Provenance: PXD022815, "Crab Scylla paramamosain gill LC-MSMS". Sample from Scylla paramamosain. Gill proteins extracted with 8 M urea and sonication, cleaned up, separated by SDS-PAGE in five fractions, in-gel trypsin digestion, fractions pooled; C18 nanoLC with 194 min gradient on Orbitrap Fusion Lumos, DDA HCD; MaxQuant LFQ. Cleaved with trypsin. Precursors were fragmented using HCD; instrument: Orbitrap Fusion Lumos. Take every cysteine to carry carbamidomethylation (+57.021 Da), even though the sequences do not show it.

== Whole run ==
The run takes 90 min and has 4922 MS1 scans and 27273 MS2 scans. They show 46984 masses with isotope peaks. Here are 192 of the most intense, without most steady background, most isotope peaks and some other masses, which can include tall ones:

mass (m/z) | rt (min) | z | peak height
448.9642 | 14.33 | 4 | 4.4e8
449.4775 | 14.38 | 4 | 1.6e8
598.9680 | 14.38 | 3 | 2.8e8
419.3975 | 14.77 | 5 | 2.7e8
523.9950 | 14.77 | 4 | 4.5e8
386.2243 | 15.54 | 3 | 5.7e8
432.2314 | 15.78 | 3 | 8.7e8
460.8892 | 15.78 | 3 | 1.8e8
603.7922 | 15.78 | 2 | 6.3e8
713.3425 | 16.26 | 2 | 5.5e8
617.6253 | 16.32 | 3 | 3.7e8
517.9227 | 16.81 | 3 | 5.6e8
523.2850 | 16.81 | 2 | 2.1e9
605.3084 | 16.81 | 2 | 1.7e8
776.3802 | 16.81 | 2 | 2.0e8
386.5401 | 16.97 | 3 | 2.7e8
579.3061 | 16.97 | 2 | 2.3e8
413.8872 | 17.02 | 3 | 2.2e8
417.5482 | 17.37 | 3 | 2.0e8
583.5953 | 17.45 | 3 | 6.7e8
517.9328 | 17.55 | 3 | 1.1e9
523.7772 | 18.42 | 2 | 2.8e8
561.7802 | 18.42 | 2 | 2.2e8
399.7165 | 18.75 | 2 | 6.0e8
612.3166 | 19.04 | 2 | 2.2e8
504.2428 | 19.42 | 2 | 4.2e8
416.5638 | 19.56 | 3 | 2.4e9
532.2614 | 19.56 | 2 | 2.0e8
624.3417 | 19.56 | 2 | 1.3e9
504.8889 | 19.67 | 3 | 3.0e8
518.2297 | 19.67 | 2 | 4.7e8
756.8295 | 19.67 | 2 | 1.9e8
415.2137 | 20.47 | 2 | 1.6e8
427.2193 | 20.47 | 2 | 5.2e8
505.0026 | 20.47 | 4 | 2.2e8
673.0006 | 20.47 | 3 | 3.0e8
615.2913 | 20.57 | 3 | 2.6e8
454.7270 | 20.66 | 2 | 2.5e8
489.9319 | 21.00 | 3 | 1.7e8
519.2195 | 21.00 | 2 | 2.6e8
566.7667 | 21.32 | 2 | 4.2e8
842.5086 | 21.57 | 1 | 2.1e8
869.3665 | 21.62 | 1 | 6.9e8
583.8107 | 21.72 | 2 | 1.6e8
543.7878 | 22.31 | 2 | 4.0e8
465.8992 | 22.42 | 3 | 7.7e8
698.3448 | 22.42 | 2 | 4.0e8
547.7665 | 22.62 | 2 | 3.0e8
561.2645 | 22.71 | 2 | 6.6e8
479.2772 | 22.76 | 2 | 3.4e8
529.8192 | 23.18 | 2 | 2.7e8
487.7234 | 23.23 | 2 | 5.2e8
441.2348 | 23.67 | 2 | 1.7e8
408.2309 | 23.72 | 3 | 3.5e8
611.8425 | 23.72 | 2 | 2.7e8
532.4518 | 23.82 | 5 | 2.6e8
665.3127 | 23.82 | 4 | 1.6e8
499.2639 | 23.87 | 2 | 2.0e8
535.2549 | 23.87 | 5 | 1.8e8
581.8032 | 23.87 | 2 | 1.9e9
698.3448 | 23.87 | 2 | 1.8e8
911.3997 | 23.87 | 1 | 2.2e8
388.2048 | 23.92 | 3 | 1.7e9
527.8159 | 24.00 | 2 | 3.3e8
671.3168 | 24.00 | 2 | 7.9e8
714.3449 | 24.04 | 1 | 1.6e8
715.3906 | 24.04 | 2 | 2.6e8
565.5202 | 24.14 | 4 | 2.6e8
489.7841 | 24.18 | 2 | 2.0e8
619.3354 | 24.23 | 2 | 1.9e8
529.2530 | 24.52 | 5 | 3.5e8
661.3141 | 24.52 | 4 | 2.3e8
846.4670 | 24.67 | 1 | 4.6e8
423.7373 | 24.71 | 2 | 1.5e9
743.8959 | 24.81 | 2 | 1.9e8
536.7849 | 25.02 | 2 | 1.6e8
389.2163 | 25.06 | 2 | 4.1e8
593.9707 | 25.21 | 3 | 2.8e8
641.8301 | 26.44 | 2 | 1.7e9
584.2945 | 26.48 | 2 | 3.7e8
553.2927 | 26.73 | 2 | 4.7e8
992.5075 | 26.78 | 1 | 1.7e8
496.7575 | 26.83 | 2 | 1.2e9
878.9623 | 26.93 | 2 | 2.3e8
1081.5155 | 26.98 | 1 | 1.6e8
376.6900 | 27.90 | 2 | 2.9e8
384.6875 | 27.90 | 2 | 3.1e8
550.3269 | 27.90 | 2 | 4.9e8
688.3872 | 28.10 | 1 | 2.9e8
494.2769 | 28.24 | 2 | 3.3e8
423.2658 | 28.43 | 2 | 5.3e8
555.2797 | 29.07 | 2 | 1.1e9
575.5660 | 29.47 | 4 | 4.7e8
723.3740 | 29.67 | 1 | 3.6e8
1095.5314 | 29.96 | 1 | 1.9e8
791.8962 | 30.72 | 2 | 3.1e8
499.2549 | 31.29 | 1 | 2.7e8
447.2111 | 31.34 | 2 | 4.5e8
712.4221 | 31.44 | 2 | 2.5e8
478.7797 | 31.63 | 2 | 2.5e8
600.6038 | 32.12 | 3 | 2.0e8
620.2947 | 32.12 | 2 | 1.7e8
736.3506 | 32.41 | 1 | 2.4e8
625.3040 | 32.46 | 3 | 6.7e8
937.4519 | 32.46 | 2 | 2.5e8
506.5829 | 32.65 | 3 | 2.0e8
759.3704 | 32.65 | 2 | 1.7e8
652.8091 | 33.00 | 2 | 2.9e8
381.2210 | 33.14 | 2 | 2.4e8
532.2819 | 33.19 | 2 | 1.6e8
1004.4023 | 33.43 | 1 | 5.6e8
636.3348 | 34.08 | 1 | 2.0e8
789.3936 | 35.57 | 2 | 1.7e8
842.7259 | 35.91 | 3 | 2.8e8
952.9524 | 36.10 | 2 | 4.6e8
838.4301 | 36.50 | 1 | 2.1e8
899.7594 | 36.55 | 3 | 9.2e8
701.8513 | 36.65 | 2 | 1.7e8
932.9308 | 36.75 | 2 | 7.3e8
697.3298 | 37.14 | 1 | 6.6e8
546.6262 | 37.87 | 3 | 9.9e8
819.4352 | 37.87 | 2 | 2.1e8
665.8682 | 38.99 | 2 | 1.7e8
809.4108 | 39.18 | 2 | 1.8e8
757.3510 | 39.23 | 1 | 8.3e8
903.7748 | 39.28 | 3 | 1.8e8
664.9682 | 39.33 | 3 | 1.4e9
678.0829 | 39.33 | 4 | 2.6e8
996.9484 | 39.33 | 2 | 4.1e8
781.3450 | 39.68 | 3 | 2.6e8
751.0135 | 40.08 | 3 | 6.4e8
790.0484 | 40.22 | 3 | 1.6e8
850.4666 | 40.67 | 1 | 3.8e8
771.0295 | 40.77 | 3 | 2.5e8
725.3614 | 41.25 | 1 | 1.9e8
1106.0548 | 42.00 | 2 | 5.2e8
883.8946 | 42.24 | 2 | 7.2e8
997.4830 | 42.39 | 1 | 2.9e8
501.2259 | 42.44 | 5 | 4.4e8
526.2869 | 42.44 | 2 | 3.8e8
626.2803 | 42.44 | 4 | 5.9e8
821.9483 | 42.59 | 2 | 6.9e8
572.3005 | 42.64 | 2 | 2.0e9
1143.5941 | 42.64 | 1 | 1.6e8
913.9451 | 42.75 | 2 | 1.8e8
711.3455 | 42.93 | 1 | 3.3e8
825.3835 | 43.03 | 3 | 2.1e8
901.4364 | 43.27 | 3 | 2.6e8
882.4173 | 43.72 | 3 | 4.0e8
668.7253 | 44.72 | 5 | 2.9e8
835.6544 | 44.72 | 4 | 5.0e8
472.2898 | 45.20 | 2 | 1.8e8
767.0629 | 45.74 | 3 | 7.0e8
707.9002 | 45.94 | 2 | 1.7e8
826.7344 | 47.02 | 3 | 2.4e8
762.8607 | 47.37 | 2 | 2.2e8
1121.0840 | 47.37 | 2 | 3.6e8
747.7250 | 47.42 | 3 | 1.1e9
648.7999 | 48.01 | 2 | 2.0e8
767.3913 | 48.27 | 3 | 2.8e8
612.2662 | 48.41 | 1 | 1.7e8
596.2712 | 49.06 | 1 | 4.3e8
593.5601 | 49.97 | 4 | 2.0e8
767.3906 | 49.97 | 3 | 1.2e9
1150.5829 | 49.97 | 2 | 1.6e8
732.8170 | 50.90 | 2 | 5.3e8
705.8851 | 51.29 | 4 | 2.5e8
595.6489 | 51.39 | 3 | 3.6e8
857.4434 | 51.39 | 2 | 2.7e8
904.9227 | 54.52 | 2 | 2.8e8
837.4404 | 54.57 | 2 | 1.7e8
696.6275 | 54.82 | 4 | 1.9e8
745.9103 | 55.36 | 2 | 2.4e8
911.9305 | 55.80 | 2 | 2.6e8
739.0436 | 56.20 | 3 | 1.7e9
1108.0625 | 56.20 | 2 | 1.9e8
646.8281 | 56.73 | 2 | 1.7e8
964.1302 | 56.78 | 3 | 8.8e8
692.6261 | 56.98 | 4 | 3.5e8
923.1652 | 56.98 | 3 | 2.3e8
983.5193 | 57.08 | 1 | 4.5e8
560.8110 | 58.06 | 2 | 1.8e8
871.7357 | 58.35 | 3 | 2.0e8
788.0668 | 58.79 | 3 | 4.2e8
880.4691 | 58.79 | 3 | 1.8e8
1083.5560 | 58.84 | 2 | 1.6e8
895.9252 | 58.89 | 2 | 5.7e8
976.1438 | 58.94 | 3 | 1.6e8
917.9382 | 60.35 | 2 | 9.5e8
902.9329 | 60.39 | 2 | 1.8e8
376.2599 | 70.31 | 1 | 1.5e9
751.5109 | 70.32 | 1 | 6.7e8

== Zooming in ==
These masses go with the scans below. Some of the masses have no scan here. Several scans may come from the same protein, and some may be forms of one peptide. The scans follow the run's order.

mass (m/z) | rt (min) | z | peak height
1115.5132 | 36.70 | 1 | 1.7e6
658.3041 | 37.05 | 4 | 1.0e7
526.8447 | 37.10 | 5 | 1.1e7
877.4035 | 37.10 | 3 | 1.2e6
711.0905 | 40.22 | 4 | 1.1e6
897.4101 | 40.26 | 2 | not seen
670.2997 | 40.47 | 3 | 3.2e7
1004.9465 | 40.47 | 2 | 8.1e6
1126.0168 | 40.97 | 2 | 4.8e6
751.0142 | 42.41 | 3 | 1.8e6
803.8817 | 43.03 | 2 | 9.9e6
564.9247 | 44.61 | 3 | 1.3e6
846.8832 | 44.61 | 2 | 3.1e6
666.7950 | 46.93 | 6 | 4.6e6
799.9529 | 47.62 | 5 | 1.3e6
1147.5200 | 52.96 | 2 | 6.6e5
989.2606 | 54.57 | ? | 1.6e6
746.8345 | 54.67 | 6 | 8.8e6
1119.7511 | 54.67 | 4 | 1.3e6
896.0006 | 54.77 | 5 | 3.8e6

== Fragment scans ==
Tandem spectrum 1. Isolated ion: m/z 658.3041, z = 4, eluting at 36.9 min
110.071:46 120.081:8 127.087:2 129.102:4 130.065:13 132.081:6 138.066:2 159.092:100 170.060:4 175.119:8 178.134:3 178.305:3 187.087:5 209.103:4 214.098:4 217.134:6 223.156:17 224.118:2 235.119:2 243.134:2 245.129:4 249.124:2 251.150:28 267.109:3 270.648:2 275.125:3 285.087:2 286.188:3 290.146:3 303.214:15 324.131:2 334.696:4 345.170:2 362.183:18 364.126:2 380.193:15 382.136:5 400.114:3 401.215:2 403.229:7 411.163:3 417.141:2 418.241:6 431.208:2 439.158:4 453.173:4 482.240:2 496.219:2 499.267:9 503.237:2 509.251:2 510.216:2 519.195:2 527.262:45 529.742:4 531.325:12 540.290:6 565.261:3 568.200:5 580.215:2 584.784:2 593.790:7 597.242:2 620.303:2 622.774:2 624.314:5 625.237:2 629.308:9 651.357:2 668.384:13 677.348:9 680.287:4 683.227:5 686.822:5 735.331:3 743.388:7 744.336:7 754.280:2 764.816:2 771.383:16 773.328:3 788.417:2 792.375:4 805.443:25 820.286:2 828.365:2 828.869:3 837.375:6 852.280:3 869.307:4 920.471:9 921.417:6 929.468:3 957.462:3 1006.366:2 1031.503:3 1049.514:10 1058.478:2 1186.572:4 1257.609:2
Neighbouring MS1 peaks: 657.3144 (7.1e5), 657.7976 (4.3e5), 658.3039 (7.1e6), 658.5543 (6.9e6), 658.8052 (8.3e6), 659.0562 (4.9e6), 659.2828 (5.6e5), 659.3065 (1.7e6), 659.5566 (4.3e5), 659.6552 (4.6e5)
Ion assignments:
303.214,y2+
418.241,y3+
531.325,y4+
668.384,y5+
334.696,y5++
805.443,y6+
403.229,y6++
920.471,y7+
1049.514,y8+
1186.572,y9+
593.790,y9++
1257.609,y10+
629.308,y10++
686.822,y11++
744.336,y12++
837.375,y13++
251.150,b2+
380.193,b3+
527.262,b4+
624.314,b5+
771.383,b6+
957.462,b7+
129.102,y1-H2O+
286.188,y2-NH3+
401.215,y3-NH3+
651.357,y5-NH3+
788.417,y6-NH3+
1031.503,y8-H2O+
584.784,y9-H2O++
620.303,y10-H2O++
735.331,y12-H2O++
828.365,y13-H2O++
828.869,y13-NH3++
921.417,y14-H2O++
362.183,b3-H2O+
509.251,b4-H2O+
223.156,a2+
499.267,a4+
743.388,a6+
929.468,a7+
209.103,internal-AH
217.134,internal-FP-CO
243.134,internal-LE
245.129,internal-FP
267.109,internal-HE
275.125,internal-HH
324.131,internal-DAH
364.126,internal-HED-H2O
382.136,internal-HED
417.141,internal-WDD
431.208,internal-PFW
439.158,internal-DDAH
453.173,internal-DAHE
503.237,internal-DHHI
519.195,internal-HEDH
110.071,imm. H
120.081,imm. F
159.092,imm. W
Rank 1: HLEFPFWWDDAHEDHHIDRK (confident)
From: Hemocyanin subunit 1 (A0A0U1ZVT9)

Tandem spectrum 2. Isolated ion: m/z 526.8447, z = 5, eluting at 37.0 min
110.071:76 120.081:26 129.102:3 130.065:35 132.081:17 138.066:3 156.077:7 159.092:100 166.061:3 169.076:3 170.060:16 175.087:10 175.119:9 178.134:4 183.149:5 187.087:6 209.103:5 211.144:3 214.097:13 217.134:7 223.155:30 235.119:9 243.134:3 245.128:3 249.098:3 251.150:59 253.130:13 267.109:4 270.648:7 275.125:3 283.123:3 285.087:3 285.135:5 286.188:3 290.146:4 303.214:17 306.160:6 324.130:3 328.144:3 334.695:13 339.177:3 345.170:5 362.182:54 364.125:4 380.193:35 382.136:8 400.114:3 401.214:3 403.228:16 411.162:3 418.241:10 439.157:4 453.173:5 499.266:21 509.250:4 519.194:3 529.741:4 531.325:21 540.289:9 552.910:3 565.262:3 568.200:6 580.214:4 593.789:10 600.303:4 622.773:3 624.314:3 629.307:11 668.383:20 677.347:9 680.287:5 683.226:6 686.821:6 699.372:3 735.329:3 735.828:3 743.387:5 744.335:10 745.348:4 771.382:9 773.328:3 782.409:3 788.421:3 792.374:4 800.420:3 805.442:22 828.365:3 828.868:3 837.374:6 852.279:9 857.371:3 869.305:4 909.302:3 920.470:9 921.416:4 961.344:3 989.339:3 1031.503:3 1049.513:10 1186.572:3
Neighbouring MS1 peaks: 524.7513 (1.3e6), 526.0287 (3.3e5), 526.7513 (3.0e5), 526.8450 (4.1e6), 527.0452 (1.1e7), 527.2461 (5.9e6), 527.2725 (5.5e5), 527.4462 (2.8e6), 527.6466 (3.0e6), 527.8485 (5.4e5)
Same neutral mass as scan 1, at another charge and at about the same time. Recurring here: that scan's y7+, y8+, y9+, y9++, y10++, y11++, y12++ and y13++.
Ion assignments:
303.214,y2+
418.241,y3+
531.325,y4+
668.383,y5+
334.695,y5++
805.442,y6+
403.228,y6++
920.470,y7+
1049.513,y8+
1186.572,y9+
593.789,y9++
629.307,y10++
686.821,y11++
744.335,y12++
837.374,y13++
251.150,b2+
380.193,b3+
624.314,b5+
771.382,b6+
129.102,y1-H2O+
286.188,y2-NH3+
401.214,y3-NH3+
788.421,y6-NH3+
1031.503,y8-H2O+
735.329,y12-H2O++
735.828,y12-NH3++
828.365,y13-H2O++
828.868,y13-NH3++
921.416,y14-H2O++
362.182,b3-H2O+
509.250,b4-H2O+
223.155,a2+
743.387,a6+
209.103,internal-AH
217.134,internal-FP-CO
243.134,internal-LE
245.128,internal-FP
249.098,internal-HE-H2O
267.109,internal-HE
275.125,internal-HH
324.130,internal-DAH
364.125,internal-HED-H2O
382.136,internal-HED
439.157,internal-DDAH
453.173,internal-DAHE
519.194,internal-HEDH
110.071,imm. H
120.081,imm. F
159.092,imm. W
Rank 1: HLEFPFWWDDAHEDHHIDRK (confident)
From: Hemocyanin subunit 1 (A0A0U1ZVT9)

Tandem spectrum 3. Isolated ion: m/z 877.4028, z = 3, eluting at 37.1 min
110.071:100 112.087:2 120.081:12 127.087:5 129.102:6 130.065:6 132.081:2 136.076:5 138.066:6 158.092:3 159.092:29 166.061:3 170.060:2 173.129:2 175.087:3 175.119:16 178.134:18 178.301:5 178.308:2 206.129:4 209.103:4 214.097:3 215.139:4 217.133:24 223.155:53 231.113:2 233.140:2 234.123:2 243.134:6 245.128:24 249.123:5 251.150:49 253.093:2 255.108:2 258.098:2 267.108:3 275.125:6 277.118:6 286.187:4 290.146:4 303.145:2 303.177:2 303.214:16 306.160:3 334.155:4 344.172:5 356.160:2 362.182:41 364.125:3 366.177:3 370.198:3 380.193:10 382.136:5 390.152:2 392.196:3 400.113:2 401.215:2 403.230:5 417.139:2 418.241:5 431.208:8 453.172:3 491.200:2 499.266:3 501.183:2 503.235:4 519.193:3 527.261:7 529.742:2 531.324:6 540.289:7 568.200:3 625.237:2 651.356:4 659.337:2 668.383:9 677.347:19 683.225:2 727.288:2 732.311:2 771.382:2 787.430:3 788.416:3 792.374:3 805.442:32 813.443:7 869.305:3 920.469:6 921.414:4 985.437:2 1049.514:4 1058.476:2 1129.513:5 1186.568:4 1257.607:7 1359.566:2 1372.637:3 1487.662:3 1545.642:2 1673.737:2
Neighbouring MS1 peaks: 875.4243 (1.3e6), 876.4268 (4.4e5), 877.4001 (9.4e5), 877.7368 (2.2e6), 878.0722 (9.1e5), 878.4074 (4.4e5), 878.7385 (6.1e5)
Same neutral mass as scan 2, in a different charge state and at about the same time. Shared peaks include that scan's y2+, y3+, y4+, y5+, y6+, y7+, y8+ and y9+.
Ion assignments:
303.214,y2+
418.241,y3+
531.324,y4+
668.383,y5+
805.442,y6+
920.469,y7+
1049.514,y8+
1186.568,y9+
1257.607,y10+
1372.637,y11+
1487.662,y12+
1673.737,y13+
251.150,b2+
380.193,b3+
527.261,b4+
771.382,b6+
129.102,y1-H2O+
286.187,y2-NH3+
401.215,y3-NH3+
651.356,y5-NH3+
787.430,y6-H2O+
788.416,y6-NH3+
921.414,y14-H2O++
233.140,b2-H2O+
362.182,b3-H2O+
223.155,a2+
499.266,a4+
209.103,internal-AH
215.139,internal-LE-CO
217.133,internal-FP-CO
243.134,internal-LE
245.128,internal-FP
249.123,internal-EF-CO
253.093,internal-DH
267.108,internal-HE
275.125,internal-HH
277.118,internal-EF
306.160,internal-FW-CO
334.155,internal-FW
364.125,internal-HED-H2O
366.177,internal-HID
382.136,internal-HED
390.152,internal-DHH
392.196,internal-FPF
417.139,internal-WDD
431.208,internal-PFW
453.172,internal-DAHE
503.235,internal-DHHI
519.193,internal-HEDH
732.311,internal-PFWWD
110.071,imm. H
112.087,imm. R-NH3
120.081,imm. F
159.092,imm. W
Rank 1: HLEFPFWWDDAHEDHHIDRK (confident)
From: Hemocyanin subunit 1 (A0A0U1ZVT9)

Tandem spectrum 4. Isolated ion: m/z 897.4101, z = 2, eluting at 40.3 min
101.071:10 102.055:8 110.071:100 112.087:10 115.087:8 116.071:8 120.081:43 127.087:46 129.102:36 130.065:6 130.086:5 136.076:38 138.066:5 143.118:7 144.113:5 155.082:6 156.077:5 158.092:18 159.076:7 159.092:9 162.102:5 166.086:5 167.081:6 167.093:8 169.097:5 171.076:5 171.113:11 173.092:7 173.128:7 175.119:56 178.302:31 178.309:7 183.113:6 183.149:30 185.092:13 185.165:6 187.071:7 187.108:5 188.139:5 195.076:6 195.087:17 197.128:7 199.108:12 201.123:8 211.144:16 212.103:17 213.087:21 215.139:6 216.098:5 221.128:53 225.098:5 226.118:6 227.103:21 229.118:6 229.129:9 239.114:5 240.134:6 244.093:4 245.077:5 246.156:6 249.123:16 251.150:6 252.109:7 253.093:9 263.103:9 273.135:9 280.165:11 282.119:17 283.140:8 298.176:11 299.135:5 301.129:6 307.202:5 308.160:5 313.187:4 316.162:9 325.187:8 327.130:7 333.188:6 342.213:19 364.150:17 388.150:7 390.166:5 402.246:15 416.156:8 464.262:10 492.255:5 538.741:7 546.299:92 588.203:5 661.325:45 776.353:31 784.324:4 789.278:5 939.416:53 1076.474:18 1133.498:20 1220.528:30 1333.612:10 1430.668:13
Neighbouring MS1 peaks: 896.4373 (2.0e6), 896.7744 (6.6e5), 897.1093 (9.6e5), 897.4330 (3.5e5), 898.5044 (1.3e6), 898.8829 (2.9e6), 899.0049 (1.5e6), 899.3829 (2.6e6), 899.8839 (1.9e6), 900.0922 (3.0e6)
Ion assignments:
175.119,y1+
246.156,y2+
333.188,y3+
546.299,y6+
776.353,y8+
939.416,y9+
1076.474,y10+
538.741,y10++
1220.528,y12+
1333.612,y13+
1430.668,y14+
249.123,b2+
364.150,b3+
661.325,b6+
1133.498,b10+
158.092,y1-NH3+
229.129,y2-NH3+
316.162,y3-NH3+
221.128,a2+
159.076,internal-SA
167.093,internal-GH-CO
169.097,internal-VS-H2O
173.128,internal-LS-CO
183.113,internal-LS-H2O
183.149,internal-PL-CO
185.092,internal-DP-CO
187.108,internal-VS
195.087,internal-GH
201.123,internal-LS
211.144,internal-PL
213.087,internal-DP
263.103,internal-FD
273.135,internal-HY-CO
280.165,internal-PLS-H2O
282.119,internal-SGH
298.176,internal-PLS
301.129,internal-HY
416.156,internal-HYD
492.255,internal-PLSGH
110.071,imm. H
112.087,imm. R-NH3
120.081,imm. F
136.076,imm. Y
Rank 1: TFDPLSGHYDDGGVSAR (confident)
From: Hemocyanin subunit 1 (A0A0U1ZVT9)

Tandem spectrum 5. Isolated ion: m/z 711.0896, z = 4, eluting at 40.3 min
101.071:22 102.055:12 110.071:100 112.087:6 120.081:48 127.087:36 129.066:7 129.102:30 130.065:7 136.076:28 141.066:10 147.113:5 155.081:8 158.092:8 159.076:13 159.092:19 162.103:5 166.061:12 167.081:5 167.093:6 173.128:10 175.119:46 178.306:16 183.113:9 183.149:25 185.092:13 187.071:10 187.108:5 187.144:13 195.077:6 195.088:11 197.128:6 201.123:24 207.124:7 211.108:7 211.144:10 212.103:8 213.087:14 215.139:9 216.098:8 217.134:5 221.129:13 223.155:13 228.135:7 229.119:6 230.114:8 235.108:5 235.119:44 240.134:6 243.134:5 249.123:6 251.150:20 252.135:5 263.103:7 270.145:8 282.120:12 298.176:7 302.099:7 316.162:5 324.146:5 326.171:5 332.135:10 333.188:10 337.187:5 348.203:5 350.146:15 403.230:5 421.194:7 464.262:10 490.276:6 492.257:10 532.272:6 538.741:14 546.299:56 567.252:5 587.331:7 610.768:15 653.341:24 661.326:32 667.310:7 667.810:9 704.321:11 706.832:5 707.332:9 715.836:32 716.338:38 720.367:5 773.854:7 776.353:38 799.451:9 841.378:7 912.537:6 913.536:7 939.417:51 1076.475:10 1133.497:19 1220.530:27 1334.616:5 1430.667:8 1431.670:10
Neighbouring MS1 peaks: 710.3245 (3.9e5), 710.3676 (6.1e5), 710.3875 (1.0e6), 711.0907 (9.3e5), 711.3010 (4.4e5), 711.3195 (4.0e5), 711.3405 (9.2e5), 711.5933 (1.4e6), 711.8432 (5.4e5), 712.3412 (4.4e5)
Against scan 4, this peptide measures about 1047.52 Da heavier. Shared peaks include scan 4's y3+, y6+, y8+, y9+, y10+, y10++, y12+ and y14+.
Ion assignments:
175.119,y1+
333.188,y3+
546.299,y6+
661.326,y7+
776.353,y8+
939.417,y9+
1076.475,y10+
538.741,y10++
1133.497,y11+
567.252,y11++
1220.530,y12+
610.768,y12++
667.310,y13++
1430.667,y14+
715.836,y14++
213.087,b2+
350.146,b3+
720.367,b6+
158.092,y1-NH3+
316.162,y3-NH3+
195.077,b2-H2O+
332.135,b3-H2O+
185.092,a2+
706.832,prec-NH3++++
141.066,internal-SA-H2O
159.076,internal-SA
167.093,internal-GH-CO
173.128,internal-LS-CO
183.113,internal-LS-H2O
183.149,internal-PL-CO
187.108,internal-VS
195.088,internal-GH
201.123,internal-LS
207.124,internal-PH-CO
211.144,internal-PL
212.103,internal-QT-H2O
215.139,internal-EL-CO
216.098,internal-SQ
221.129,internal-TF-CO
223.155,internal-HL-CO
230.114,internal-QT
235.108,internal-FD-CO
235.119,internal-PH
243.134,internal-EL
249.123,internal-TF
251.150,internal-HL
263.103,internal-FD
282.120,internal-SGH
298.176,internal-PLS
326.171,internal-DPL
348.203,internal-PHL
492.257,internal-PLSGH
101.071,imm. Q
102.055,imm. E
110.071,imm. H
112.087,imm. R-NH3
120.081,imm. F
136.076,imm. Y
667.810,y13++ isotope
716.338,y14++ isotope
1431.670,y14+ isotope
Rank 1: DPHLKELSQTFDPLSGHYDDGGVSAR (confident)
From: Hemocyanin subunit 1 (A0A0U1ZVT9)

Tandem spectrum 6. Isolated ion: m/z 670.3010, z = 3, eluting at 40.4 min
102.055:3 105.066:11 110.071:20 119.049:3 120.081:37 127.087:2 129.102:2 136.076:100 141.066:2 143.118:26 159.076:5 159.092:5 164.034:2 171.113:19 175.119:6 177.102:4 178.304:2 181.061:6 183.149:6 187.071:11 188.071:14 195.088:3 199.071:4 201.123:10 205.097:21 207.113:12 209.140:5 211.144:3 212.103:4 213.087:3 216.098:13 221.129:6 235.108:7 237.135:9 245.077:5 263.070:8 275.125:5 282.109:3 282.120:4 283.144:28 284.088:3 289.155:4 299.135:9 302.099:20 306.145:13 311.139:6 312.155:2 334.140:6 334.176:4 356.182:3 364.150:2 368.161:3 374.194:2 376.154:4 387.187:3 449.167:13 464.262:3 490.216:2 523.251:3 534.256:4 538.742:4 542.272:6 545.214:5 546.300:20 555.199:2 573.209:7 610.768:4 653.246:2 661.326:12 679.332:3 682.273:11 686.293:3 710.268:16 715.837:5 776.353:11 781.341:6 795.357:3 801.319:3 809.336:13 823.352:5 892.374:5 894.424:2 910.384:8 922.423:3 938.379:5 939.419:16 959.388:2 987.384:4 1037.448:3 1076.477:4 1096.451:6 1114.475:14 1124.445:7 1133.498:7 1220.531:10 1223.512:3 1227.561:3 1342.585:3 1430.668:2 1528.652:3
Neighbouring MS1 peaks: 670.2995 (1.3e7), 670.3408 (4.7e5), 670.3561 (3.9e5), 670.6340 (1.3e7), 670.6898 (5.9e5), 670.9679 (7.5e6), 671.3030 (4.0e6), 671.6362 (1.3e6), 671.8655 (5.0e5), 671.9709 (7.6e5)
Relative to scan 4, the neutral mass is about 215.08 Da heavier. Recurring here: that scan's y1+, y6+, y8+, y9+, y10+, y10++, y12+ and y14+.
Ion assignments:
175.119,y1+
546.300,y6+
661.326,y7+
776.353,y8+
939.419,y9+
1076.477,y10+
538.742,y10++
1133.498,y11+
1220.531,y12+
610.768,y12++
1430.668,y14+
715.837,y14++
216.098,b2+
199.071,b2-NH3+
299.135,b3-H2O+
282.120,internal-SGH
364.150,internal-TFD
110.071,imm. H
120.081,imm. F
136.076,imm. Y
Rank 1: SQTFDPLSGHYDDGGVSAR (fairly confident)
From: Hemocyanin subunit 1 (A0A0U1ZVT9)

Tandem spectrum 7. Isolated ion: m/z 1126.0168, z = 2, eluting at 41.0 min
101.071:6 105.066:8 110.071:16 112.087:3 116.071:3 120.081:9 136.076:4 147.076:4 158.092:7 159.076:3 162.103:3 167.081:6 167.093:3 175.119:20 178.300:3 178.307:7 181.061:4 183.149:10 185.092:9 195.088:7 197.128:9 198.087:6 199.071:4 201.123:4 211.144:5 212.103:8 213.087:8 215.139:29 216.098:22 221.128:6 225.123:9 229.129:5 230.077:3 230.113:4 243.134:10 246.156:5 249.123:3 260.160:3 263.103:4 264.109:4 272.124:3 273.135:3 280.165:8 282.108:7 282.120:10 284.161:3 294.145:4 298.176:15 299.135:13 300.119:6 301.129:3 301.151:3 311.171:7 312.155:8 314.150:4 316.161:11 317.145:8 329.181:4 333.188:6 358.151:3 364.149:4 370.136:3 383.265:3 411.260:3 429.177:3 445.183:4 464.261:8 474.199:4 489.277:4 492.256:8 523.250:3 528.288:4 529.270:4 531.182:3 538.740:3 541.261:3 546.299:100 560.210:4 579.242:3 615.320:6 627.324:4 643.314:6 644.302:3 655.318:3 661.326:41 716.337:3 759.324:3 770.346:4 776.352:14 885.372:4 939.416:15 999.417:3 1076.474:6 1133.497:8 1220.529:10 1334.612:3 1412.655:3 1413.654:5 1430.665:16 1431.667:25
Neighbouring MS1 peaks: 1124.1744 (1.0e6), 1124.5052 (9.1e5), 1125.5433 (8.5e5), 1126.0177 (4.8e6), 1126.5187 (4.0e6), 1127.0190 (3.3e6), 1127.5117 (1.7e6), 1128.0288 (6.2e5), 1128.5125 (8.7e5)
Relative to scan 6, the neutral mass is about 242.14 Da heavier. Shared peaks include that scan's y7+, y8+, y9+, y10+, y10++, y11+, y12+ and y14+.
Ion assignments:
175.119,y1+
246.156,y2+
333.188,y3+
489.277,y5+
546.299,y6+
661.326,y7+
776.352,y8+
939.416,y9+
1076.474,y10+
538.740,y10++
1133.497,y11+
1220.529,y12+
1430.665,y14+
243.134,b2+
158.092,y1-NH3+
229.129,y2-NH3+
316.161,y3-NH3+
528.288,y6-H2O+
529.270,y6-NH3+
643.314,y7-H2O+
644.302,y7-NH3+
759.324,y8-NH3+
1412.655,y14-H2O+
225.123,b2-H2O+
312.155,b3-H2O+
541.261,b5-H2O+
215.139,a2+
159.076,internal-SA
167.093,internal-GH-CO
183.149,internal-PL-CO
185.092,internal-DP-CO
195.088,internal-GH
198.087,internal-SQ-H2O
201.123,internal-LS
211.144,internal-PL
212.103,internal-QT-H2O
213.087,internal-DP
216.098,internal-SQ
221.128,internal-TF-CO
230.077,internal-DGG
230.113,internal-QT
249.123,internal-TF
263.103,internal-FD
264.109,internal-SGH-H2O
273.135,internal-HY-CO
280.165,internal-PLS-H2O
282.120,internal-SGH
298.176,internal-PLS
299.135,internal-SQT-H2O
301.129,internal-HY
301.151,internal-GGVS
311.171,internal-LSQ-H2O
317.145,internal-SQT
329.181,internal-LSQ
358.151,internal-GHY
364.149,internal-TFD
445.183,internal-SGHY
492.256,internal-PLSGH
531.182,internal-HYDD
655.318,internal-PLSGHY
101.071,imm. Q
110.071,imm. H
112.087,imm. R-NH3
120.081,imm. F
136.076,imm. Y
1413.654,y14-H2O+ isotope
1431.667,y14+ isotope
Rank 1: ELSQTFDPLSGHYDDGGVSAR (confident)
From: Hemocyanin subunit 1 (A0A0U1ZVT9)

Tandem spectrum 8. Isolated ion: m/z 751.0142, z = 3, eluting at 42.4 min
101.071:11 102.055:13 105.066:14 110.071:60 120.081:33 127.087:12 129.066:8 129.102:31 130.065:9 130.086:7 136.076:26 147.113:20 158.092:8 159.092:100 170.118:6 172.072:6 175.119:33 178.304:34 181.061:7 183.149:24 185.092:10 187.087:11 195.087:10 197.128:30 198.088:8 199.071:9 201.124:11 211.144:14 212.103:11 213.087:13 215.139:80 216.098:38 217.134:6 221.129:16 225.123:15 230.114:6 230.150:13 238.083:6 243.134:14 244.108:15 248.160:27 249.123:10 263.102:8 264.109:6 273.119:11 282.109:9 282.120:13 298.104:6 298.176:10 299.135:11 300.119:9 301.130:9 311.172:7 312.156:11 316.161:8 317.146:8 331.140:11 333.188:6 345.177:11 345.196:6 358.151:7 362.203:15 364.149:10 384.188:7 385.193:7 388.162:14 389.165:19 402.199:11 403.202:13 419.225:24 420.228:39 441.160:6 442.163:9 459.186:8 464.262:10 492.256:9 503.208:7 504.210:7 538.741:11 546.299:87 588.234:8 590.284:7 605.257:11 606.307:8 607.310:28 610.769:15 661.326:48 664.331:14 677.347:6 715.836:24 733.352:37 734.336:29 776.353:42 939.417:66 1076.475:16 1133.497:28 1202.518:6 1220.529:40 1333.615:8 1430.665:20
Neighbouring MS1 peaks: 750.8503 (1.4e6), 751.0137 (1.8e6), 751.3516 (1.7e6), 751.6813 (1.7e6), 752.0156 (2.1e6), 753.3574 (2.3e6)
The same neutral mass as scan 7, in a different charge state. The peaks in common include that scan's y7+, y8+, y9+, y10+, y10++, y11+, y12+ and y14+.
Ion assignments:
175.119,y1+
333.188,y3+
546.299,y6+
661.326,y7+
776.353,y8+
939.417,y9+
1076.475,y10+
538.741,y10++
1133.497,y11+
1220.529,y12+
610.769,y12++
1333.615,y13+
1430.665,y14+
715.836,y14++
243.134,b2+
158.092,y1-NH3+
316.161,y3-NH3+
1202.518,y12-H2O+
225.123,b2-H2O+
312.156,b3-H2O+
102.055,a1+
215.139,a2+
183.149,internal-PL-CO
185.092,internal-DP-CO
195.087,internal-GH
198.088,internal-SQ-H2O
201.124,internal-LS
211.144,internal-PL
212.103,internal-QT-H2O
213.087,internal-DP
216.098,internal-SQ
221.129,internal-TF-CO
230.114,internal-QT
249.123,internal-TF
263.102,internal-FD
264.109,internal-SGH-H2O
282.120,internal-SGH
298.176,internal-PLS
299.135,internal-SQT-H2O
301.130,internal-HY
317.146,internal-SQT
358.151,internal-GHY
364.149,internal-TFD
492.256,internal-PLSGH
101.071,imm. Q
110.071,imm. H
120.081,imm. F
136.076,imm. Y
Rank 1: ELSQTFDPLSGHYDDGGVSAR (confident)
From: Hemocyanin subunit 1 (A0A0U1ZVT9)

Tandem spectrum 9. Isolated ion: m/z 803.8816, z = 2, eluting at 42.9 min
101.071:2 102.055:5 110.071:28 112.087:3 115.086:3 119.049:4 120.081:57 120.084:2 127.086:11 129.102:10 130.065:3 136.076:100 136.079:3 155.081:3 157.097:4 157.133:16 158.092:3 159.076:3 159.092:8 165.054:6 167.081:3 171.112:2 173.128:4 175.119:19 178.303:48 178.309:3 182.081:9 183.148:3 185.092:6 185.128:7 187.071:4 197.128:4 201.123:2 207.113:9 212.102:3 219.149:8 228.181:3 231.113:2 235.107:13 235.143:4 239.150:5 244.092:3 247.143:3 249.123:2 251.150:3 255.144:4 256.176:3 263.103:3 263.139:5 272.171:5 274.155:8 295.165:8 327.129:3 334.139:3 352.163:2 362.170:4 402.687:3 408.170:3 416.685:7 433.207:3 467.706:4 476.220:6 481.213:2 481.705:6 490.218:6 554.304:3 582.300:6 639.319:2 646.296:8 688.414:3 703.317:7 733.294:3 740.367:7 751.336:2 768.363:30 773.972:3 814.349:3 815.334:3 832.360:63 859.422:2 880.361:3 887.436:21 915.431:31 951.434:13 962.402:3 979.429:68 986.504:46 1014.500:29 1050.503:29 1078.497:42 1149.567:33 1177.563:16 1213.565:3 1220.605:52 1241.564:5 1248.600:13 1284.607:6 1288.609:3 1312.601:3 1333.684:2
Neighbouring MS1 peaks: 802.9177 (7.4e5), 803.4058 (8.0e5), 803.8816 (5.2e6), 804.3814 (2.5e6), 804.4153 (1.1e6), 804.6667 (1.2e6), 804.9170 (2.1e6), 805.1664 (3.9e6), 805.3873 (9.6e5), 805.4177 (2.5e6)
Ion assignments:
182.081,y1+
295.165,y2+
256.176,b2+
646.296,b5+
703.317,b6+
352.163,b6++
832.360,b7+
416.685,b7++
979.429,b8+
490.218,b8++
1078.497,b9+
1241.564,b10+
1312.601,b11+
239.150,b2-NH3+
582.300,b5-CH4SO+
639.319,b6-CH4SO+
768.363,b7-CH4SO+
814.349,b7-H2O+
815.334,b7-NH3+
408.170,b7-NH3++
915.431,b8-CH4SO+
962.402,b8-NH3+
481.213,b8-H2O++
481.705,b8-NH3++
1014.500,b9-CH4SO+
1177.563,b10-CH4SO+
1248.600,b11-CH4SO+
228.181,a2+
951.434,a8+
1050.503,a9+
1213.565,a10+
1284.607,a11+
334.139,internal-GEF
433.207,internal-GEFV
102.055,imm. E
112.087,imm. R-NH3
120.081,imm. F
136.076,imm. Y
Rank 1: VRM[+15.9949]NEGEFVYAIY (confident)
From: Hemocyanin subunit 1 (A0A0U1ZVT9)

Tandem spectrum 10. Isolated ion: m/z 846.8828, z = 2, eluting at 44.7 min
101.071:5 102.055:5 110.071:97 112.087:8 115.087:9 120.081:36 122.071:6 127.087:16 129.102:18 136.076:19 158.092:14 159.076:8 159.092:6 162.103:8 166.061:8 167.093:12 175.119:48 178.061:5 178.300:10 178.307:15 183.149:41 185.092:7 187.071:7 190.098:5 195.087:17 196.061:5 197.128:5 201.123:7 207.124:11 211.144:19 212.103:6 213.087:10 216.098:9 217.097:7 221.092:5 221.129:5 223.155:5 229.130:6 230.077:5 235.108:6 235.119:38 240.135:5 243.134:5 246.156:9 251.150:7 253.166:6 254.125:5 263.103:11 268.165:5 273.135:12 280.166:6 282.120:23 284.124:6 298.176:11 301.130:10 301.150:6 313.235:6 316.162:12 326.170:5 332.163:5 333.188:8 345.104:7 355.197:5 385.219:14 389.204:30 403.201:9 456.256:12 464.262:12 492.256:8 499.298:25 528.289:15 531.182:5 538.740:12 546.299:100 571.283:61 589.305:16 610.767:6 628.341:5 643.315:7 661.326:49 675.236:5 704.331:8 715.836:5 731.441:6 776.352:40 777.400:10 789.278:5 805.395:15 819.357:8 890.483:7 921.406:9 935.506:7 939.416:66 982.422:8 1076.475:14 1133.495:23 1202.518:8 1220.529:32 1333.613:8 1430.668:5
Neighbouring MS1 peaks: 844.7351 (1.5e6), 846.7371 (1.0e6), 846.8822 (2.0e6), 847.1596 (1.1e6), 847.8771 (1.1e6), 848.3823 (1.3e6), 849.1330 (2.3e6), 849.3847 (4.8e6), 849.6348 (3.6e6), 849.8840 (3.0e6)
Relative to scan 4, the neutral mass is about 101.05 Da lighter. Recurring here: that scan's y6+, y8+, y9+, y10+, y10++, y12+, y13+ and y14+. Shifted by that mass: that scan's b3+ to 263.103 (b2+ here).
Ion assignments:
175.119,y1+
246.156,y2+
333.188,y3+
546.299,y6+
661.326,y7+
776.352,y8+
939.416,y9+
1076.475,y10+
538.740,y10++
1133.495,y11+
1220.529,y12+
610.767,y12++
1333.613,y13+
1430.668,y14+
715.836,y14++
263.103,b2+
158.092,y1-NH3+
229.130,y2-NH3+
316.162,y3-NH3+
528.289,y6-H2O+
643.315,y7-H2O+
921.406,y9-H2O+
1202.518,y12-H2O+
235.108,a2+
332.163,a3+
159.076,internal-SA
167.093,internal-GH-CO
183.149,internal-PL-CO
185.092,internal-DP-CO
195.087,internal-GH
201.123,internal-LS
211.144,internal-PL
213.087,internal-DP
230.077,internal-DGG
273.135,internal-HY-CO
280.166,internal-PLS-H2O
282.120,internal-SGH
298.176,internal-PLS
301.130,internal-HY
301.150,internal-GGVS
326.170,internal-DPL
345.104,internal-DDGG
355.197,internal-PLSG
492.256,internal-PLSGH
531.182,internal-HYDD
110.071,imm. H
112.087,imm. R-NH3
120.081,imm. F
136.076,imm. Y
Rank 1: FDPLSGHYDDGGVSAR (confident)
From: Hemocyanin subunit 1 (A0A0U1ZVT9)

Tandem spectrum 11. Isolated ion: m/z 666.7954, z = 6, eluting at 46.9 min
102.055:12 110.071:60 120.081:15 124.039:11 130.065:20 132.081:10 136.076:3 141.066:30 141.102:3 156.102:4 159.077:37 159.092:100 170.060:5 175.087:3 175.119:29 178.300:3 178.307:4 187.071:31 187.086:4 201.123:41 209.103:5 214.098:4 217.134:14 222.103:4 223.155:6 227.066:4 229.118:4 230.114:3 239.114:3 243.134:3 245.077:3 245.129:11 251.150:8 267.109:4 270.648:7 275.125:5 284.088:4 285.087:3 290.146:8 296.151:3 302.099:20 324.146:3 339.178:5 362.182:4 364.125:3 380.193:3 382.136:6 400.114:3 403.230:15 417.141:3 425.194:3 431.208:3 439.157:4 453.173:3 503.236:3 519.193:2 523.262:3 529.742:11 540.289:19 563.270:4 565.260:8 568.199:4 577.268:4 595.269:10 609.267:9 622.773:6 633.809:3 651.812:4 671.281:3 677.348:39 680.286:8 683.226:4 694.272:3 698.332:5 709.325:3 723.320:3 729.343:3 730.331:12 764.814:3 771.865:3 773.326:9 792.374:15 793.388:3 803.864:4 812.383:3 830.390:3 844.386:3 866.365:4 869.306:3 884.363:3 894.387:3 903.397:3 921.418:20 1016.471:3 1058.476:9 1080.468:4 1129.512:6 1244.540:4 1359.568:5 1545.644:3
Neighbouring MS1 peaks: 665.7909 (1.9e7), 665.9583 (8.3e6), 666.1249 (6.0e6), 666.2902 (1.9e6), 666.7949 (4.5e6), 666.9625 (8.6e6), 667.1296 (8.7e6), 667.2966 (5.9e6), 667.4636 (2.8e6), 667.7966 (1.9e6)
Ion assignments:
175.119,y1+
290.146,y2+
403.230,y3+
540.289,y4+
270.648,y4++
677.348,y5+
339.178,y5++
792.374,y6+
921.418,y7+
1058.476,y8+
529.742,y8++
1129.512,y9+
565.260,y9++
1244.540,y10+
622.773,y10++
1359.568,y11+
680.286,y11++
1545.644,y12+
773.326,y12++
866.365,y13++
187.071,b2+
302.099,b3+
523.262,y4-NH3+
671.281,y11-H2O++
764.814,y12-NH3++
284.088,b3-H2O+
159.077,a2+
201.123,internal-VT
209.103,internal-AH
217.134,internal-FP-CO
223.155,internal-HL-CO
227.066,internal-ED-H2O
229.118,internal-DI
239.114,internal-TH
243.134,internal-LE
245.077,internal-ED
245.129,internal-FP
251.150,internal-HL
267.109,internal-HE
275.125,internal-HH
296.151,internal-WH-CO
324.146,internal-WH
362.182,internal-HLE-H2O
364.125,internal-HED-H2O
380.193,internal-HLE
382.136,internal-HED
417.141,internal-WDD
425.194,internal-TWH
431.208,internal-PFW
439.157,internal-DDAH
453.173,internal-DAHE
503.236,internal-DHHI
519.193,internal-HEDH
102.055,imm. E
110.071,imm. H
120.081,imm. F
159.092,imm. W
Rank 1: GEDIGM[+15.9949]NTHHVTWHLEFPFWWDDAHEDHHIDR (fairly confident)
From: Hemocyanin subunit 1 (A0A0U1ZVT9)

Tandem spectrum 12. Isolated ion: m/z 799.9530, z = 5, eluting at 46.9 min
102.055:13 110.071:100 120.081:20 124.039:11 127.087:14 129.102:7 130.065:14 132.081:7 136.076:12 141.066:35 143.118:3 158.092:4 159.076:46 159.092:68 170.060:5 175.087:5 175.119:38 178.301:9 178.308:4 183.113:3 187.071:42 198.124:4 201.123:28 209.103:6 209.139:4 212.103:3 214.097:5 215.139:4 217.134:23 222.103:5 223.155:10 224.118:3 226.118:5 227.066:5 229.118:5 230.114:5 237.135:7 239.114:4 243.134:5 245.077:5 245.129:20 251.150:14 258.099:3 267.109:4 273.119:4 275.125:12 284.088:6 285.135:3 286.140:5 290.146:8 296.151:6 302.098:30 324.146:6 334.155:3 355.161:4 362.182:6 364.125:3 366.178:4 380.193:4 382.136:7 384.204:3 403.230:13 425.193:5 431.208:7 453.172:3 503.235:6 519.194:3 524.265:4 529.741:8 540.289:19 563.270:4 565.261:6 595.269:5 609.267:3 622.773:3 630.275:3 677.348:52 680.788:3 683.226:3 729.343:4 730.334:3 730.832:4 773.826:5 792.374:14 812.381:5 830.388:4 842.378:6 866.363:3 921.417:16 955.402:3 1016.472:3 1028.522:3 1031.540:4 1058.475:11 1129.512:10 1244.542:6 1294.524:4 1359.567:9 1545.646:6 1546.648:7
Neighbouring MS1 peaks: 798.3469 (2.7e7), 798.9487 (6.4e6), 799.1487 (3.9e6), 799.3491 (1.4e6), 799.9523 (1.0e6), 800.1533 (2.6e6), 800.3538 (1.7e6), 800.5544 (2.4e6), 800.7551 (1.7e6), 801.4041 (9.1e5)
The same neutral mass as scan 11, at another charge and at about the same time. Recurring here: scan 11's y8++, y9+, y9++, y10+, y10++, y11+, y12+ and y13++.
Ion assignments:
175.119,y1+
290.146,y2+
403.230,y3+
540.289,y4+
677.348,y5+
792.374,y6+
921.417,y7+
1058.475,y8+
529.741,y8++
1129.512,y9+
565.261,y9++
1244.542,y10+
622.773,y10++
1359.567,y11+
1545.646,y12+
866.363,y13++
187.071,b2+
302.098,b3+
158.092,y1-NH3+
273.119,y2-NH3+
284.088,b3-H2O+
159.076,a2+
183.113,internal-VT-H2O
201.123,internal-VT
209.103,internal-AH
209.139,internal-HV-CO
215.139,internal-LE-CO
217.134,internal-FP-CO
223.155,internal-HL-CO
227.066,internal-ED-H2O
229.118,internal-DI
237.135,internal-HV
239.114,internal-TH
243.134,internal-LE
245.077,internal-ED
245.129,internal-FP
251.150,internal-HL
267.109,internal-HE
275.125,internal-HH
286.140,internal-DIG
296.151,internal-WH-CO
324.146,internal-WH
334.155,internal-FW
362.182,internal-HLE-H2O
364.125,internal-HED-H2O
366.178,internal-HID
380.193,internal-HLE
382.136,internal-HED
425.193,internal-TWH
431.208,internal-PFW
453.172,internal-DAHE
503.235,internal-DHHI
519.194,internal-HEDH
524.265,internal-HVTW
102.055,imm. E
110.071,imm. H
120.081,imm. F
159.092,imm. W
1546.648,y12+ isotope
Rank 1: GEDIGM[+15.9949]NTHHVTWHLEFPFWWDDAHEDHHIDR (fairly confident)
From: Hemocyanin subunit 1 (A0A0U1ZVT9)

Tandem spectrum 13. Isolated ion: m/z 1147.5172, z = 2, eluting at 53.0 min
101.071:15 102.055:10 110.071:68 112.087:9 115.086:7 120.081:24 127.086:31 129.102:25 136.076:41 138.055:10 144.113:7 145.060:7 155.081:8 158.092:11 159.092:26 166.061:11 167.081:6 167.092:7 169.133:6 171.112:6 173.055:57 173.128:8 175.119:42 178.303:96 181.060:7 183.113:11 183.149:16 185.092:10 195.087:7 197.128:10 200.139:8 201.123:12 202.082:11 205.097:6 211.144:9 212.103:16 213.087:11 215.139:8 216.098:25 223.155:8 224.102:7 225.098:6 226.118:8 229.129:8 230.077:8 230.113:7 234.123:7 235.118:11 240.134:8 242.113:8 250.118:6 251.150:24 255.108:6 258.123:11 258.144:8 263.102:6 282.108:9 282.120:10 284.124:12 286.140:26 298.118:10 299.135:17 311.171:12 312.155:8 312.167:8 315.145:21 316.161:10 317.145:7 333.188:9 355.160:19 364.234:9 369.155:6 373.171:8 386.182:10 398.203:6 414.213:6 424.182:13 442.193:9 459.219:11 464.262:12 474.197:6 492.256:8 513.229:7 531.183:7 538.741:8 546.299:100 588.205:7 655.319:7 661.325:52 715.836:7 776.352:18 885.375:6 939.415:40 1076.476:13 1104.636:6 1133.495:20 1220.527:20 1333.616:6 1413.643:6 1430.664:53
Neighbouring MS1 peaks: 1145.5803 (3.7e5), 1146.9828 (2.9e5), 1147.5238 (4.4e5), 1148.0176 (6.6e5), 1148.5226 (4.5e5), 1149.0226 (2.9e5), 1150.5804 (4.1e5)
Relative to scan 8, this peptide measures about 43.00 Da heavier. Recurring here: scan 8's y9+, y10+, y10++, y11+, y12+, y13+, y14+ and y14++. Shifted by that mass: scan 8's b2+ to 286.140.
Ion assignments:
175.119,y1+
333.188,y3+
546.299,y6+
661.325,y7+
776.352,y8+
939.415,y9+
1076.476,y10+
538.741,y10++
1133.495,y11+
1220.527,y12+
1333.616,y13+
1430.664,y14+
715.836,y14++
173.055,b1+
286.140,b2+
373.171,b3+
158.092,y1-NH3+
229.129,y2-NH3+
316.161,y3-NH3+
1413.643,y14-NH3+
355.160,b3-H2O+
145.060,a1+
258.144,a2+
167.092,internal-GH-CO
173.128,internal-LS-CO
183.113,internal-LS-H2O
183.149,internal-PL-CO
185.092,internal-DP-CO
195.087,internal-GH
201.123,internal-LS
211.144,internal-PL
212.103,internal-QT-H2O
213.087,internal-DP
216.098,internal-SQ
230.077,internal-DGG
230.113,internal-QT
263.102,internal-FD
282.120,internal-SGH
299.135,internal-SQT-H2O
317.145,internal-SQT
492.256,internal-PLSGH
531.183,internal-HYDD
655.319,internal-PLSGHY
101.071,imm. Q
102.055,imm. E
110.071,imm. H
112.087,imm. R-NH3
120.081,imm. F
136.076,imm. Y
Rank 1: [+43.0058]-ELSQTFDPLSGHYDDGGVSAR (fairly confident)
From: Hemocyanin subunit 1 (A0A0U1ZVT9)

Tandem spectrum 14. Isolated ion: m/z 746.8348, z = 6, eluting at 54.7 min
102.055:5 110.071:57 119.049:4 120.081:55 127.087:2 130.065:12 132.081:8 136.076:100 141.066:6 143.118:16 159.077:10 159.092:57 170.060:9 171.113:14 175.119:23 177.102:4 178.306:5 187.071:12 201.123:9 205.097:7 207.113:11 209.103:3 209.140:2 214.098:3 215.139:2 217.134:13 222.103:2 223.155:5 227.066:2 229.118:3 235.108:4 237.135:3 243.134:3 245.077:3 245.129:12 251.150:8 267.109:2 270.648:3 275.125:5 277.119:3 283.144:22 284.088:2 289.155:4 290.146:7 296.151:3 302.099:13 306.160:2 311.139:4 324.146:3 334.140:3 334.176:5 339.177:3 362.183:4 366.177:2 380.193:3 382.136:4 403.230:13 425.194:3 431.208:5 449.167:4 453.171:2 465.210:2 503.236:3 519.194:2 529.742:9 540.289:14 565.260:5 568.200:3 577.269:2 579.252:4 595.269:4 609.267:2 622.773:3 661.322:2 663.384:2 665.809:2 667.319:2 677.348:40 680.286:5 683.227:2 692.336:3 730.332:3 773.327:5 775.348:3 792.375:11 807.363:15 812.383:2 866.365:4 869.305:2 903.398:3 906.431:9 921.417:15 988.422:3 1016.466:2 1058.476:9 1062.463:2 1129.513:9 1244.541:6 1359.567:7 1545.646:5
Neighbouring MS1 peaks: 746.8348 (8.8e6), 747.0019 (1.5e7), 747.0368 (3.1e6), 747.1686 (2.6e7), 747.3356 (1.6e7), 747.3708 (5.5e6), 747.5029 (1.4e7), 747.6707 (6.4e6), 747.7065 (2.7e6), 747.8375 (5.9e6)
Against scan 11, the neutral mass is about 480.24 Da heavier. The peaks in common include that scan's y9++, y10+, y10++, y11+, y11++, y12+, y12++ and y13++.
Ion assignments:
175.119,y1+
290.146,y2+
403.230,y3+
540.289,y4+
270.648,y4++
677.348,y5+
339.177,y5++
792.375,y6+
921.417,y7+
1058.476,y8+
529.742,y8++
1129.513,y9+
565.260,y9++
1244.541,y10+
622.773,y10++
1359.567,y11+
680.286,y11++
1545.646,y12+
773.327,y12++
866.365,y13++
988.422,y15++
171.113,b2+
334.176,b3+
775.348,y6-NH3+
903.398,y7-H2O+
143.118,a2+
159.077,internal-GE-CO
177.102,internal-FG-CO
187.071,internal-GE
201.123,internal-VT
205.097,internal-FG
207.113,internal-AY-CO
209.103,internal-AH
209.140,internal-HV-CO
215.139,internal-LE-CO
217.134,internal-FP-CO
223.155,internal-HL-CO
227.066,internal-ED-H2O
229.118,internal-DI
235.108,internal-AY
237.135,internal-HV
243.134,internal-LE
245.077,internal-ED
245.129,internal-FP
251.150,internal-HL
267.109,internal-HE
275.125,internal-HH
277.119,internal-EF
283.144,internal-YF-CO
284.088,internal-GED-H2O
296.151,internal-WH-CO
302.099,internal-GED
311.139,internal-YF
324.146,internal-WH
334.140,internal-FGE
362.183,internal-HLE-H2O
366.177,internal-HID
380.193,internal-HLE
382.136,internal-HED
425.194,internal-TWH
431.208,internal-PFW
449.167,internal-FGED
453.171,internal-DAHE
503.236,internal-DHHI
519.194,internal-HEDH
102.055,imm. E
110.071,imm. H
120.081,imm. F
136.076,imm. Y
159.092,imm. W
Rank 1: VAYFGEDIGM[+15.9949]NTHHVTWHLEFPFWWDDAHEDHHIDR (fairly confident)
From: Hemocyanin subunit 1 (A0A0U1ZVT9)

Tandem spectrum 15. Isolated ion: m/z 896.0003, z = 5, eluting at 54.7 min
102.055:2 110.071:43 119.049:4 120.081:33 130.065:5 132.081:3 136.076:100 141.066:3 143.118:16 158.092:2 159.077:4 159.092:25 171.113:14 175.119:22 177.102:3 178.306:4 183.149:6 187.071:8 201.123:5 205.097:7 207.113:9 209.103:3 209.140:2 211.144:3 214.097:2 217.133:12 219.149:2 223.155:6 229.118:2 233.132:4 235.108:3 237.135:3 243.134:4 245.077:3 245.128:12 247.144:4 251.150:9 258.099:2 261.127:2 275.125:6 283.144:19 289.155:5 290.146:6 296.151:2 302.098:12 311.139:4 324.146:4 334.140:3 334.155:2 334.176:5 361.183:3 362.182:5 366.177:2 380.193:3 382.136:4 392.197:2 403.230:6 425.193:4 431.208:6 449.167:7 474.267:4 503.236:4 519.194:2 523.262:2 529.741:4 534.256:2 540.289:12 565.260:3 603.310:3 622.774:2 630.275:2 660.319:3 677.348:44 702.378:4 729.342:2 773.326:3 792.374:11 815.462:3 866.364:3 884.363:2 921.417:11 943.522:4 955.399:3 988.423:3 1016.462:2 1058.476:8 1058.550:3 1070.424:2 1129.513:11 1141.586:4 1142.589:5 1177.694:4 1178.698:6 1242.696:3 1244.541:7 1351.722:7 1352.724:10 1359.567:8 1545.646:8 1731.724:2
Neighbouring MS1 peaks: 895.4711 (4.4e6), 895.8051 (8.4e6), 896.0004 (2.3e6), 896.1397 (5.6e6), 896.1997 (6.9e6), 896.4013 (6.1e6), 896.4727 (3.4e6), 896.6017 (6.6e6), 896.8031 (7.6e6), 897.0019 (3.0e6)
Same neutral mass as scan 14, at another charge and at about the same time. The peaks in common include that scan's y9++, y10+, y10++, y11+, y12+, y12++, y13++ and y15++.
Ion assignments:
175.119,y1+
290.146,y2+
403.230,y3+
540.289,y4+
677.348,y5+
792.374,y6+
921.417,y7+
1058.476,y8+
529.741,y8++
1129.513,y9+
565.260,y9++
1244.541,y10+
622.774,y10++
1359.567,y11+
1545.646,y12+
773.326,y12++
1731.724,y13+
866.364,y13++
988.423,y15++
171.113,b2+
334.176,b3+
158.092,y1-NH3+
523.262,y4-NH3+
660.319,y5-NH3+
143.118,a2+
159.077,internal-GE-CO
177.102,internal-FG-CO
187.071,internal-GE
201.123,internal-VT
205.097,internal-FG
207.113,internal-AY-CO
209.103,internal-AH
209.140,internal-HV-CO
217.133,internal-FP-CO
223.155,internal-HL-CO
229.118,internal-DI
235.108,internal-AY
237.135,internal-HV
243.134,internal-LE
245.077,internal-ED
245.128,internal-FP
251.150,internal-HL
275.125,internal-HH
283.144,internal-YF-CO
296.151,internal-WH-CO
302.098,internal-GED
311.139,internal-YF
324.146,internal-WH
334.140,internal-FGE
334.155,internal-FW
362.182,internal-HLE-H2O
366.177,internal-HID
380.193,internal-HLE
382.136,internal-HED
392.197,internal-FPF
425.193,internal-TWH
431.208,internal-PFW
449.167,internal-FGED
503.236,internal-DHHI
519.194,internal-HEDH
102.055,imm. E
110.071,imm. H
120.081,imm. F
136.076,imm. Y
159.092,imm. W
Rank 1: VAYFGEDIGM[+15.9949]NTHHVTWHLEFPFWWDDAHEDHHIDR (fairly confident)
From: Hemocyanin subunit 1 (A0A0U1ZVT9)

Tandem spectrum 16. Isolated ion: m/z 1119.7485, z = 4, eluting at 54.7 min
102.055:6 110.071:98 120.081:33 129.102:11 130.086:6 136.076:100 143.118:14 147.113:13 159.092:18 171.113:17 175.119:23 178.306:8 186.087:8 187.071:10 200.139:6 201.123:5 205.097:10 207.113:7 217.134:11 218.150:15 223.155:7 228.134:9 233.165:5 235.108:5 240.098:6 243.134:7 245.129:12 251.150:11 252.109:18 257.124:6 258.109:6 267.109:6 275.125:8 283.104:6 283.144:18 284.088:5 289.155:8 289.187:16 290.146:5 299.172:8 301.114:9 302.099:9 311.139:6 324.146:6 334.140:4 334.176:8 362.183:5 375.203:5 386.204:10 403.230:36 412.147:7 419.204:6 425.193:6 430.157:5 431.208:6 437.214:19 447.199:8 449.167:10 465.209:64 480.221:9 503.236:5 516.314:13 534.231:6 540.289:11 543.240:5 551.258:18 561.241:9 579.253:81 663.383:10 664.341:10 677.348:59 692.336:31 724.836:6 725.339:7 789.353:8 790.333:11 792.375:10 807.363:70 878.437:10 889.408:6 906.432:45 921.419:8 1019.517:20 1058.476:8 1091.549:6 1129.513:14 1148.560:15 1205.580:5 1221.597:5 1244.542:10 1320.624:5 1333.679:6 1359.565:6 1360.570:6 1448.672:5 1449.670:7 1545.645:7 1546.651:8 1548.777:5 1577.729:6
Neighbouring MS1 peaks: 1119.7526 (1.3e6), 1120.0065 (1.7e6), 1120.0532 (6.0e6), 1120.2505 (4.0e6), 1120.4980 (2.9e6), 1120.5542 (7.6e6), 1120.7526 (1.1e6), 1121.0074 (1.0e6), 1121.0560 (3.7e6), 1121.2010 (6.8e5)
Same neutral mass as scan 15, in a different charge state and at about the same time. Recurring here: that scan's y5+, y6+, y7+, y8+, y9+, y10+, y11+ and y12+.
Ion assignments:
175.119,y1+
290.146,y2+
403.230,y3+
540.289,y4+
677.348,y5+
792.375,y6+
921.419,y7+
1058.476,y8+
1129.513,y9+
1244.542,y10+
1359.565,y11+
1545.645,y12+
171.113,b2+
334.176,b3+
386.204,y3-NH3+
143.118,a2+
284.088,internal-GED-H2O
302.099,internal-GED
334.140,internal-FGE
425.193,internal-TWH
431.208,internal-PFW
449.167,internal-FGED
503.236,internal-DHHI
102.055,imm. E
110.071,imm. H
120.081,imm. F
136.076,imm. Y
159.092,imm. W
1360.570,y11+ isotope
1546.651,y12+ isotope
Rank 1: VAYFGEDIGM[+15.9949]NTHHVTWHLEFPFWWDDAHEDHHIDR (fairly confident)
From: Hemocyanin subunit 1 (A0A0U1ZVT9)

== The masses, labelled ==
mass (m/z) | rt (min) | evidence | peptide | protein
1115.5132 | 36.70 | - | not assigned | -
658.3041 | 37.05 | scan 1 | HLEFPFWWDDAHEDHHIDRK | Hemocyanin subunit 1 (A0A0U1ZVT9)
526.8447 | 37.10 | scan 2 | HLEFPFWWDDAHEDHHIDRK | Hemocyanin subunit 1 (A0A0U1ZVT9)
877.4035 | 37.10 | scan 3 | HLEFPFWWDDAHEDHHIDRK | Hemocyanin subunit 1 (A0A0U1ZVT9)
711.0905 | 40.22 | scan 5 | DPHLKELSQTFDPLSGHYDDGGVSAR | Hemocyanin subunit 1 (A0A0U1ZVT9)
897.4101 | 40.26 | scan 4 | TFDPLSGHYDDGGVSAR | Hemocyanin subunit 1 (A0A0U1ZVT9)
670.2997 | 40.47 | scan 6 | SQTFDPLSGHYDDGGVSAR | Hemocyanin subunit 1 (A0A0U1ZVT9)
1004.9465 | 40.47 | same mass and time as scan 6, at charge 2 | SQTFDPLSGHYDDGGVSAR | Hemocyanin subunit 1 (A0A0U1ZVT9)
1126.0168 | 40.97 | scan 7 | ELSQTFDPLSGHYDDGGVSAR | Hemocyanin subunit 1 (A0A0U1ZVT9)
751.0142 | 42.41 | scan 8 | ELSQTFDPLSGHYDDGGVSAR | Hemocyanin subunit 1 (A0A0U1ZVT9)
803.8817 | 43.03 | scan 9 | VRM[+15.9949]NEGEFVYAIY | Hemocyanin subunit 1 (A0A0U1ZVT9)
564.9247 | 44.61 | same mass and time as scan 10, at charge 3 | FDPLSGHYDDGGVSAR | Hemocyanin subunit 1 (A0A0U1ZVT9)
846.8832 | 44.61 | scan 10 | FDPLSGHYDDGGVSAR | Hemocyanin subunit 1 (A0A0U1ZVT9)
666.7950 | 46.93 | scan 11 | GEDIGM[+15.9949]NTHHVTWHLEFPFWWDDAHEDHHIDR | Hemocyanin subunit 1 (A0A0U1ZVT9)
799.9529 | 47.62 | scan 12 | GEDIGM[+15.9949]NTHHVTWHLEFPFWWDDAHEDHHIDR | Hemocyanin subunit 1 (A0A0U1ZVT9)
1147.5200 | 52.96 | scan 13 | [+43.0058]-ELSQTFDPLSGHYDDGGVSAR | Hemocyanin subunit 1 (A0A0U1ZVT9)
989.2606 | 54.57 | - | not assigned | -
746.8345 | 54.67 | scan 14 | VAYFGEDIGM[+15.9949]NTHHVTWHLEFPFWWDDAHEDHHIDR | Hemocyanin subunit 1 (A0A0U1ZVT9)
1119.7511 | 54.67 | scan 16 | VAYFGEDIGM[+15.9949]NTHHVTWHLEFPFWWDDAHEDHHIDR | Hemocyanin subunit 1 (A0A0U1ZVT9)
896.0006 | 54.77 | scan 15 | VAYFGEDIGM[+15.9949]NTHHVTWHLEFPFWWDDAHEDHHIDR | Hemocyanin subunit 1 (A0A0U1ZVT9)

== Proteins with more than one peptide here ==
- Scans 1, 2, 3, 4, 5, 6, 7, 8, 9, 10, 11, 12, 13, 14, 15 and 16: 9 peptides of Hemocyanin subunit 1 (A0A0U1ZVT9). These scans cover residues 51-76, 130-142 and 203-239 of its 676 residues.